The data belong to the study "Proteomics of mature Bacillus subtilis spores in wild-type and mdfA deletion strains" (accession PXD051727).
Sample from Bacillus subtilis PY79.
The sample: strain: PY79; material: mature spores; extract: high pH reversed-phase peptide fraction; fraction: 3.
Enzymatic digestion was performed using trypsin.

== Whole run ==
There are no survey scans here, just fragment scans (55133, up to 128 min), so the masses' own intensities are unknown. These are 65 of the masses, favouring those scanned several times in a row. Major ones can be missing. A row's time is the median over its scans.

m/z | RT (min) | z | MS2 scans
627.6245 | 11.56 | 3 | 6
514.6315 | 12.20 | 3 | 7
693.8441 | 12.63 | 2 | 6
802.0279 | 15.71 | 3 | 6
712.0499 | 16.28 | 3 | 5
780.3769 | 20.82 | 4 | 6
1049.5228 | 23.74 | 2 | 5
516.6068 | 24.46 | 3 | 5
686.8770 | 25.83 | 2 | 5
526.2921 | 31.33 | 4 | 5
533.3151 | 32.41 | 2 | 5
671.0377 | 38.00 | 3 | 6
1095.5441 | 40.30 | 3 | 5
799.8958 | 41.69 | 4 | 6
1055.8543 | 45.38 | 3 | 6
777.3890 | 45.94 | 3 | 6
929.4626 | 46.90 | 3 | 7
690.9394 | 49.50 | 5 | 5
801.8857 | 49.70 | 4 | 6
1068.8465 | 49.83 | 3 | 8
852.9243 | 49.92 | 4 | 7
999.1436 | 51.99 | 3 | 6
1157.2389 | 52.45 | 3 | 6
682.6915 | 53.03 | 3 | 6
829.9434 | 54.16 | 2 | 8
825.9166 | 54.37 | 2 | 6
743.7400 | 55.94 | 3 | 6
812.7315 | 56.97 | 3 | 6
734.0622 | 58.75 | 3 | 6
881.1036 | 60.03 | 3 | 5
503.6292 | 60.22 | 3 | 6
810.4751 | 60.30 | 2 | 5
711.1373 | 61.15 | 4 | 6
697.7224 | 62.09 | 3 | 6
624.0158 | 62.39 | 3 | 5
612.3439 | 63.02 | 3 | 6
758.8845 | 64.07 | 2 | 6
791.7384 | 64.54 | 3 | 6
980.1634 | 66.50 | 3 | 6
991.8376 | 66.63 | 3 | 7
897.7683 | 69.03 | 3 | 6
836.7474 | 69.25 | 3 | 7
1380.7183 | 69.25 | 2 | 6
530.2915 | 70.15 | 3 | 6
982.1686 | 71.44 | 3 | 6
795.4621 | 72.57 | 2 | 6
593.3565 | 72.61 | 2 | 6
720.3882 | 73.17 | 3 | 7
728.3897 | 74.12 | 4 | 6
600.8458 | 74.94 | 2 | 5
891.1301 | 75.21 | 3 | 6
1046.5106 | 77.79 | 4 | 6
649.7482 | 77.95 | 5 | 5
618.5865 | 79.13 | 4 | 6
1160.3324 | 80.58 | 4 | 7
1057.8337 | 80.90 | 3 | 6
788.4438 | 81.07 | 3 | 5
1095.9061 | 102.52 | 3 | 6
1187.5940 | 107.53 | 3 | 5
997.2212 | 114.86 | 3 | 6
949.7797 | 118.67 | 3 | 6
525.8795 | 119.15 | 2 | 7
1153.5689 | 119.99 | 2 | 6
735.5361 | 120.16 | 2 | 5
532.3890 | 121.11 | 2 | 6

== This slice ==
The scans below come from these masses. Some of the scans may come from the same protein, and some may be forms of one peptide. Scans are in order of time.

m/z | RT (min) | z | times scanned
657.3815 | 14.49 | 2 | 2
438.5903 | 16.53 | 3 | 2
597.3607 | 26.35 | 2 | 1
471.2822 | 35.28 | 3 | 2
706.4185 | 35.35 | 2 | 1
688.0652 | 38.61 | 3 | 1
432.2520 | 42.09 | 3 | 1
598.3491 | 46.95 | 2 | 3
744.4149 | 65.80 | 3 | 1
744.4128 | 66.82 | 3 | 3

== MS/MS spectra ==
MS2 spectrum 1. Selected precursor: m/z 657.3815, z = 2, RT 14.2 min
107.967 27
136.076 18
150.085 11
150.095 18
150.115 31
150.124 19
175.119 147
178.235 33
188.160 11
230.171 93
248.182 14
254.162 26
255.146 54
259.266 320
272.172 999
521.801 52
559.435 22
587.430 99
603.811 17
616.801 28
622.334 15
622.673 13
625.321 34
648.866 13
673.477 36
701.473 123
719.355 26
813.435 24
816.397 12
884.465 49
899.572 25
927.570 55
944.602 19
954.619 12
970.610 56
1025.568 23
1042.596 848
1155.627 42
Top hit: (+229.16)-K(+229.16)NPEDPR
Probability: 98%
From: Lysine--tRNA ligase (lysS, P37477)
Assigned peaks:
mz,ion
175.12,y1
272.17,y2
587.43,b1
701.47,b2
927.57,b4
1042.60,b5
521.80,b5++
254.16,y2-H2O
255.15,y2-NH3
1025.57,b5-NH3
559.44,a1
673.48,a2
899.57,a4
648.87,precursor-NH3++
230.17,cleaved tag

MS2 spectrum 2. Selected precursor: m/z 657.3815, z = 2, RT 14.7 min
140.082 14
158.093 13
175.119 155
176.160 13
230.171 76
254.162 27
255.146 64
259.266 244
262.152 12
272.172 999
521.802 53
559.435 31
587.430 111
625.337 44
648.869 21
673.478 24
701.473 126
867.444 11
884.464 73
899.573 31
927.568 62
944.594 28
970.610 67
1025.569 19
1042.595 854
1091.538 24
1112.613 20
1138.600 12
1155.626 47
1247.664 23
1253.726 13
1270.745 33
Same precursor as scan 1. Shared peaks include that scan's b1, b2, b4, b5, b5++, y1 and y2.
Top hit: (+229.16)-K(+229.16)NPEDPR
Probability: 99%
From: Lysine--tRNA ligase (lysS, P37477)
Assigned peaks:
mz,ion
175.12,y1
272.17,y2
587.43,b1
701.47,b2
927.57,b4
1042.60,b5
521.80,b5++
158.09,y1-NH3
254.16,y2-H2O
255.15,y2-NH3
1025.57,b5-NH3
559.44,a1
673.48,a2
899.57,a4
648.87,precursor-NH3++
230.17,cleaved tag

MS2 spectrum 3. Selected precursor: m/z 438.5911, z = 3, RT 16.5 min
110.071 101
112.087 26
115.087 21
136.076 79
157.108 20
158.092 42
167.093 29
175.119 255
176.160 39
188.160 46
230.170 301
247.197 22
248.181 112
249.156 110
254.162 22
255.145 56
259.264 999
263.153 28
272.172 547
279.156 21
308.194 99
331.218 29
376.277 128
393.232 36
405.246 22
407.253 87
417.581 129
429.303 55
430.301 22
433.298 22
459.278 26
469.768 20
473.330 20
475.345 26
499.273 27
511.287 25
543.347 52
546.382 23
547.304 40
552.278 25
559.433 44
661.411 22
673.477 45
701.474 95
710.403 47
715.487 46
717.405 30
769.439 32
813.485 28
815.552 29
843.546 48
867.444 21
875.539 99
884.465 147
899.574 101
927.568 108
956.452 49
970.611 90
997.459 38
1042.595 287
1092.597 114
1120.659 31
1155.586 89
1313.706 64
Same neutral mass as scan 1, at another charge, but 2 min later. The peaks in common include scan 1's b2, b4, b5, y1 and y2.
Top hit: (+229.16)-K(+229.16)NPEDPR
Probability: 95%
From: Lysine--tRNA ligase (lysS, P37477)
Assigned peaks:
mz,ion
175.12,y1
272.17,y2
701.47,b2
927.57,b4
1042.60,b5
157.11,y1-H2O
158.09,y1-NH3
254.16,y2-H2O
255.15,y2-NH3
559.43,a1
673.48,a2
899.57,a4
112.09,immonium R-NH3
230.17,cleaved tag

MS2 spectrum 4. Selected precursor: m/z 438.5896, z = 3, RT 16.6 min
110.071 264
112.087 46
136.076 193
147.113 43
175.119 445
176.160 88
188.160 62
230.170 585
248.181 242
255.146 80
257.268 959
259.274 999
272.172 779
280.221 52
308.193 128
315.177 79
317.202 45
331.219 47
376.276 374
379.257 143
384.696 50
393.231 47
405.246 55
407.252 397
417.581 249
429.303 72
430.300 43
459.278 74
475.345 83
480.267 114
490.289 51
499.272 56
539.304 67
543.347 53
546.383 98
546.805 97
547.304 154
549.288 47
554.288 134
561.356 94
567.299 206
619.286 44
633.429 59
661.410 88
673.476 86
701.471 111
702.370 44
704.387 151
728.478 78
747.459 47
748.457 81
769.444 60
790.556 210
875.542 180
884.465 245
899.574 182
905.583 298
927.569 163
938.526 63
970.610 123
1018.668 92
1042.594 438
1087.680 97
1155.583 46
Top hit: RIHM(+15.99)VDAVK(+229.16)
Probability: 90%
From: Lysine--tRNA ligase (lysS, P37477)
Assigned peaks:
mz,ion
376.28,y1
475.35,y2
546.38,y3
661.41,y4
407.25,b3
554.29,b4
384.70,b6++
490.29,b4-CH4SO
704.39,b6-CH4SO
379.26,a3
110.07,immonium H
112.09,immonium R-NH3
230.17,cleaved tag

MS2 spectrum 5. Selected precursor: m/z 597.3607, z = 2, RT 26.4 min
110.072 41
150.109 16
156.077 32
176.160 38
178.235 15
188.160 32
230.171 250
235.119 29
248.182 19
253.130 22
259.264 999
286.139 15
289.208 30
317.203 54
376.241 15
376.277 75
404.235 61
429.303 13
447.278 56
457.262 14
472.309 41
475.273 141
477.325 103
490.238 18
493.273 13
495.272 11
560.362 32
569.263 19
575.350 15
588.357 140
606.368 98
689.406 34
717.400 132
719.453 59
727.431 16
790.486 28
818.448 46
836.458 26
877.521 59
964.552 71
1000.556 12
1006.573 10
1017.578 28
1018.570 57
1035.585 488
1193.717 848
Top hit: (+229.16)-SSAIETK(+229.16)
Probability: 99%
From: Large ribosomal subunit protein uL10 (rplJ, P42923)
Assigned peaks:
mz,ion
376.28,y1
477.33,y2
606.37,y3
719.45,y4
790.49,y5
877.52,y6
317.20,b1
404.24,b2
475.27,b3
588.36,b4
717.40,b5
818.45,b6
457.26,b3-H2O
289.21,a1
376.24,a2
447.28,a3
560.36,a4
689.41,a5
1193.72,precursor
230.17,cleaved tag

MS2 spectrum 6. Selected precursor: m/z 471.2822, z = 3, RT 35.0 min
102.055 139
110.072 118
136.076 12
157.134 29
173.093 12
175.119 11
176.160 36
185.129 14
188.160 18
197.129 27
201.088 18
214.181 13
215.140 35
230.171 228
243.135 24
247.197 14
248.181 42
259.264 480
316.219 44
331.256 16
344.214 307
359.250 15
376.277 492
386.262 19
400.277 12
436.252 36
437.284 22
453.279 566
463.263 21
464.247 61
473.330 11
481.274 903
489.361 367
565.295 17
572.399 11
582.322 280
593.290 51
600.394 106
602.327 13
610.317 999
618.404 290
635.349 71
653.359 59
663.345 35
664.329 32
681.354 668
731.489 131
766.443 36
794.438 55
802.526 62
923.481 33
Top hit: (+229.16)-NHEALEIK(+229.16)
Probability: 99%
From: Large ribosomal subunit protein uL10 (rplJ, P42923)
Assigned peaks:
mz,ion
376.28,y1
489.36,y2
618.40,y3
731.49,y4
802.53,y5
344.21,b1
481.27,b2
610.32,b3
681.35,b4
794.44,b5
923.48,b6
359.25,y1-NH3
600.39,y3-H2O
463.26,b2-H2O
464.25,b2-NH3
593.29,b3-NH3
663.35,b4-H2O
664.33,b4-NH3
316.22,a1
453.28,a2
582.32,a3
653.36,a4
766.44,a5
157.13,int. AL-CO
173.09,int. EA-CO
185.13,int. AL
201.09,int. EA
215.14,int. LE-CO
243.14,int. LE
102.06,immonium E
110.07,immonium H
230.17,cleaved tag

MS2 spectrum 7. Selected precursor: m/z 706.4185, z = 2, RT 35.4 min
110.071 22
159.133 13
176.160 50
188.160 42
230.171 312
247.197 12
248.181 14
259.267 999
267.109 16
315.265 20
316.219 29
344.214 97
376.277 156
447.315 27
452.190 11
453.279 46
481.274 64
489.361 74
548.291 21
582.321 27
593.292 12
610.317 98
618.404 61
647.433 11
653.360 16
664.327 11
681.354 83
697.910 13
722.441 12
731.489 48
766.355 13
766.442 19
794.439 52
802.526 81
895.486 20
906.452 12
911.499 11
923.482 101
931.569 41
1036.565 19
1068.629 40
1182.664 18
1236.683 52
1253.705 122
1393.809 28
Same neutral mass as scan 6, at another charge and at about the same time. The peaks in common include scan 6's b4, b5, b6, y1, y2, y3, y4 and y5.
Top hit: (+229.16)-NHEALEIK(+229.16)
Probability: 99%
From: Large ribosomal subunit protein uL10 (rplJ, P42923)
Assigned peaks:
mz,ion
376.28,y1
489.36,y2
618.40,y3
731.49,y4
802.53,y5
931.57,y6
1068.63,y7
344.21,b1
481.27,b2
610.32,b3
681.35,b4
794.44,b5
923.48,b6
1036.57,b7
593.29,b3-NH3
664.33,b4-NH3
906.45,b6-NH3
316.22,a1
453.28,a2
582.32,a3
653.36,a4
766.44,a5
895.49,a6
697.91,precursor-NH3++
110.07,immonium H
230.17,cleaved tag

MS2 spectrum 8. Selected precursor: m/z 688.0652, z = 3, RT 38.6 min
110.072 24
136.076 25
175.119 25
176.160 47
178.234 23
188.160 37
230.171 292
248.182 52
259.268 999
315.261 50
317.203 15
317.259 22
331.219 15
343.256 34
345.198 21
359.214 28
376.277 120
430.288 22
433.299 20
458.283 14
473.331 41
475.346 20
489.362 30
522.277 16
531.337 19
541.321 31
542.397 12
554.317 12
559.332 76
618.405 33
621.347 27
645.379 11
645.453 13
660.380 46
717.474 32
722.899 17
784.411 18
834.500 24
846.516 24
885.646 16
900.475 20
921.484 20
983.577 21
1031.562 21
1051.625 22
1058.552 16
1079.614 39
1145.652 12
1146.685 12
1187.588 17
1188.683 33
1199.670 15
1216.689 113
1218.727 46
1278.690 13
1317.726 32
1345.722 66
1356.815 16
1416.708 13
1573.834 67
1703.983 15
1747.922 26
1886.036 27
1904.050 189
Top hit: (+229.16)-EYAK(+229.16)EHEVEIK(+229.16)
Probability: 99%
From: Lysine--tRNA ligase (lysS, P37477)
Assigned peaks:
mz,ion
376.28,y1
489.36,y2
618.41,y3
717.47,y4
846.52,y5
983.58,y6
1703.98,y10
359.21,b1
522.28,b2
1079.61,b5
1216.69,b6
1345.72,b7
722.90,b8++
1573.83,b9
331.22,a1
1051.63,a5
1188.68,a6
1317.73,a7
110.07,immonium H
136.08,immonium Y
230.17,cleaved tag

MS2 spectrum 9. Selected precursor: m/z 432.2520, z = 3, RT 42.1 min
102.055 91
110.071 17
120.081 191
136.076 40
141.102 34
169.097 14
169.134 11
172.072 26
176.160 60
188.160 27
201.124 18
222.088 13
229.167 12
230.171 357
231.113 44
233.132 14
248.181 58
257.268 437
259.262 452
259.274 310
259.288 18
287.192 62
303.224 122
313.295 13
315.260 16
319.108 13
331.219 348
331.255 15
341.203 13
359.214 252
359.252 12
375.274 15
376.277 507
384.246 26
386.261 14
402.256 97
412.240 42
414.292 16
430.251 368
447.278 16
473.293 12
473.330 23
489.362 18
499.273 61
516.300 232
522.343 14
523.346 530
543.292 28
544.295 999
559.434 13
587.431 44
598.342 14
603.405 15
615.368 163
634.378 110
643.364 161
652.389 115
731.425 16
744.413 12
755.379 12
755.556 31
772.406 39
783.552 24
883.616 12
Top hit: (+229.16)-EANVEFK(+229.16)
Probability: 99%
From: Large ribosomal subunit protein uL10 (rplJ, P42923)
Assigned peaks:
mz,ion
376.28,y1
523.35,y2
652.39,y3
359.21,b1
430.25,b2
544.30,b3
643.36,b4
772.41,b5
359.25,y1-NH3
634.38,y3-H2O
412.24,b2-H2O
755.38,b5-NH3
331.22,a1
402.26,a2
516.30,a3
615.37,a4
744.41,a5
102.06,immonium E
120.08,immonium F
230.17,cleaved tag

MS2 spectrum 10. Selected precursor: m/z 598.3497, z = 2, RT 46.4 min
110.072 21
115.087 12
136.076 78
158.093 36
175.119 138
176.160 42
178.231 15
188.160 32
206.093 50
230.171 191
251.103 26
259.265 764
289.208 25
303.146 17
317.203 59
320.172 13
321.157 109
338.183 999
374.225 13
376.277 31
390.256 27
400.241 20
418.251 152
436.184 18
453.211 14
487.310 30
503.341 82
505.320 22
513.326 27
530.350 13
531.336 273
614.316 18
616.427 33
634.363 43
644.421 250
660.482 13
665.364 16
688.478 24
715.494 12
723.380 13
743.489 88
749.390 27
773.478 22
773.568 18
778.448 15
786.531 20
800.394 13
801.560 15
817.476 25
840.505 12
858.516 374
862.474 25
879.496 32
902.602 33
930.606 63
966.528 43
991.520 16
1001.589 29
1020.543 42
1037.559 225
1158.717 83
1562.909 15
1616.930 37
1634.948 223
Top hit: (+229.16)-STIIVDYR
Probability: 99%
From: Large ribosomal subunit protein uL10 (rplJ, P42923)
Assigned peaks:
mz,ion
175.12,y1
338.18,y2
453.21,y3
665.36,y5
778.45,y6
879.50,y7
317.20,b1
418.25,b2
531.34,b3
644.42,b4
743.49,b5
858.52,b6
158.09,y1-NH3
320.17,y2-H2O
321.16,y2-NH3
436.18,y3-NH3
862.47,y7-NH3
400.24,b2-H2O
513.33,b3-H2O
840.51,b6-H2O
289.21,a1
390.26,a2
503.34,a3
616.43,a4
715.49,a5
136.08,immonium Y
230.17,cleaved tag
Probable second peptide in the scan: (+229.16)-TK(+229.16)LELDEEK(+229.16), 3+, precursor 598.03. Ions: y1 376.28, y2 505.32, y3 634.36, b2 688.48, y4 749.39, b3 801.56, b4 930.61, y6 991.52, b6 1158.72

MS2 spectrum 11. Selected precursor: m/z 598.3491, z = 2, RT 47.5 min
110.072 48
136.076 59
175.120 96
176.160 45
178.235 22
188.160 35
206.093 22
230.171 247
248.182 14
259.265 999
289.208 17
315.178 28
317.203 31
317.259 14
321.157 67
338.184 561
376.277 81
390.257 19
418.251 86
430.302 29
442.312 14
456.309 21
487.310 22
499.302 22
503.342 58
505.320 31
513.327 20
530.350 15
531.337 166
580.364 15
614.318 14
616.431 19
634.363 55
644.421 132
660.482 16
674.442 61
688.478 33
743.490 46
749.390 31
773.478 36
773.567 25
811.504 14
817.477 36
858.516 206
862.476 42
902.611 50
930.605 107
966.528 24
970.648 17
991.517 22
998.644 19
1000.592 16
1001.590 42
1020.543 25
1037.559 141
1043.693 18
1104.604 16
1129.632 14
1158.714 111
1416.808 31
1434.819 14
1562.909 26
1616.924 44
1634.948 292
The same precursor as scan 10. Recurring here: that scan's b1, b2, b3, b4, b5, b6, y1 and y2.
Top hit: (+229.16)-STIIVDYR
Probability: 99%
From: Large ribosomal subunit protein uL10 (rplJ, P42923)
Assigned peaks:
mz,ion
175.12,y1
338.18,y2
317.20,b1
418.25,b2
531.34,b3
644.42,b4
743.49,b5
858.52,b6
321.16,y2-NH3
862.48,y7-NH3
513.33,b3-H2O
289.21,a1
390.26,a2
503.34,a3
136.08,immonium Y
230.17,cleaved tag
Probable second peptide in the scan: (+229.16)-TK(+229.16)LELDEEK(+229.16), 3+, precursor 598.03. Ions: y1 376.28, y2 505.32, y3 634.36, b2 688.48, y4 749.39, b4 930.61, y6 991.52, b5 1043.69, y7 1104.60, b6 1158.71, b8 1416.81

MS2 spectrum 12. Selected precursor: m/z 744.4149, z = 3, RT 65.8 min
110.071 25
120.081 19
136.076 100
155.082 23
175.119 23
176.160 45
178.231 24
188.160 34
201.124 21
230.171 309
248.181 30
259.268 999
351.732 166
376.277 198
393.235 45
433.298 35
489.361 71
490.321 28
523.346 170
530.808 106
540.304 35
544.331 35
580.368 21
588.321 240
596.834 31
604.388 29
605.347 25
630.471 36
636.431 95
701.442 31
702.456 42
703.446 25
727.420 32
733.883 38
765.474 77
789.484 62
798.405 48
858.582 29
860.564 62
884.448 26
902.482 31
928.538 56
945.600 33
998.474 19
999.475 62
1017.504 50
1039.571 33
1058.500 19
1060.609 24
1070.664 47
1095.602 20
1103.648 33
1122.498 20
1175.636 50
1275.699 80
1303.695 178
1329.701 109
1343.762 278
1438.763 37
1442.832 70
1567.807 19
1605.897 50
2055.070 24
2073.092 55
Top hit: (+229.16)-K(+229.16)DSVGDDQYEIFK(+229.16)
Probability: 90%
From: Lysine--tRNA ligase (lysS, P37477)
Assigned peaks:
mz,ion
376.28,y1
523.35,y2
636.43,y3
765.47,y4
928.54,y5
702.46,b2
351.73,b2++
789.48,b3
1060.61,b6
530.81,b6++
1175.64,b7
588.32,b7++
1303.70,b8
733.88,b9++
798.41,b10++
1039.57,y6-NH3
1275.70,a8
120.08,immonium F
136.08,immonium Y
230.17,cleaved tag

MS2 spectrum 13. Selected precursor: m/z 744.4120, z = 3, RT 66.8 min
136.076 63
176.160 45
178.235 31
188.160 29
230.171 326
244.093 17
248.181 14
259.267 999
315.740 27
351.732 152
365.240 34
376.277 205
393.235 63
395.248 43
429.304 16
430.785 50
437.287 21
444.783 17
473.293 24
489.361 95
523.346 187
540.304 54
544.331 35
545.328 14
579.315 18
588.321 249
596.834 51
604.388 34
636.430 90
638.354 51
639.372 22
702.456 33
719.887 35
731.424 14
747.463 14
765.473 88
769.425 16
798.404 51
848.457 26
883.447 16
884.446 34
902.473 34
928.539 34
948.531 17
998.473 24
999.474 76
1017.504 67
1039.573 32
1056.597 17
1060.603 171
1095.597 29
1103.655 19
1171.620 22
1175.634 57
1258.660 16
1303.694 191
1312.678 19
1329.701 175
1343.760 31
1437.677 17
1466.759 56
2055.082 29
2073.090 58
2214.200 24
Same precursor as scan 12. Shared peaks include scan 12's b7++, b8, b10++, y1, y2, y3, y4 and y5.
Top hit: (+229.16)-K(+229.16)DSVGDDQYEIFK(+229.16)
Probability: 99%
From: Lysine--tRNA ligase (lysS, P37477)
Assigned peaks:
mz,ion
376.28,y1
523.35,y2
636.43,y3
765.47,y4
928.54,y5
1056.60,y6
1171.62,y7
702.46,b2
351.73,b2++
395.25,b3++
444.78,b4++
473.29,b5++
1060.60,b6
1175.63,b7
588.32,b7++
1303.69,b8
1466.76,b9
798.40,b10++
747.46,y4-H2O
1039.57,y6-NH3
579.32,b7-H2O++
136.08,immonium Y
230.17,cleaved tag

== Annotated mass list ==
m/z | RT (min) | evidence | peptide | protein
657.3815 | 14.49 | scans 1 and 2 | (+229.16)-K(+229.16)NPEDPR | lysS
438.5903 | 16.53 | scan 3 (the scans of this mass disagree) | (+229.16)-K(+229.16)NPEDPR | lysS
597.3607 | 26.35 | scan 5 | (+229.16)-SSAIETK(+229.16) | rplJ
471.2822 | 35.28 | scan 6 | (+229.16)-NHEALEIK(+229.16) | rplJ
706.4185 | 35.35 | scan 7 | (+229.16)-NHEALEIK(+229.16) | rplJ
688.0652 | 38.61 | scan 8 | (+229.16)-EYAK(+229.16)EHEVEIK(+229.16) | lysS
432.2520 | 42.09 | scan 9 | (+229.16)-EANVEFK(+229.16) | rplJ
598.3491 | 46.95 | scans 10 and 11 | (+229.16)-STIIVDYR | rplJ
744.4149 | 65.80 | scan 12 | (+229.16)-K(+229.16)DSVGDDQYEIFK(+229.16) | lysS
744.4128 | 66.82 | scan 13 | (+229.16)-K(+229.16)DSVGDDQYEIFK(+229.16) | lysS

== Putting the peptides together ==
- Scans 1, 2, 3, 4, 8, 12 and 13: 4 peptides of Lysine--tRNA ligase (lysS, P37477). These scans cover residues 98-110, 322-330, 348-358 and 398-404 of its 499 residues.
- Scans 5, 6, 7, 9, 10 and 11: 4 peptides of Large ribosomal subunit protein uL10 (rplJ, P42923). These scans cover residues 2-8, 24-31, 47-53 and 102-109 of its 166 residues.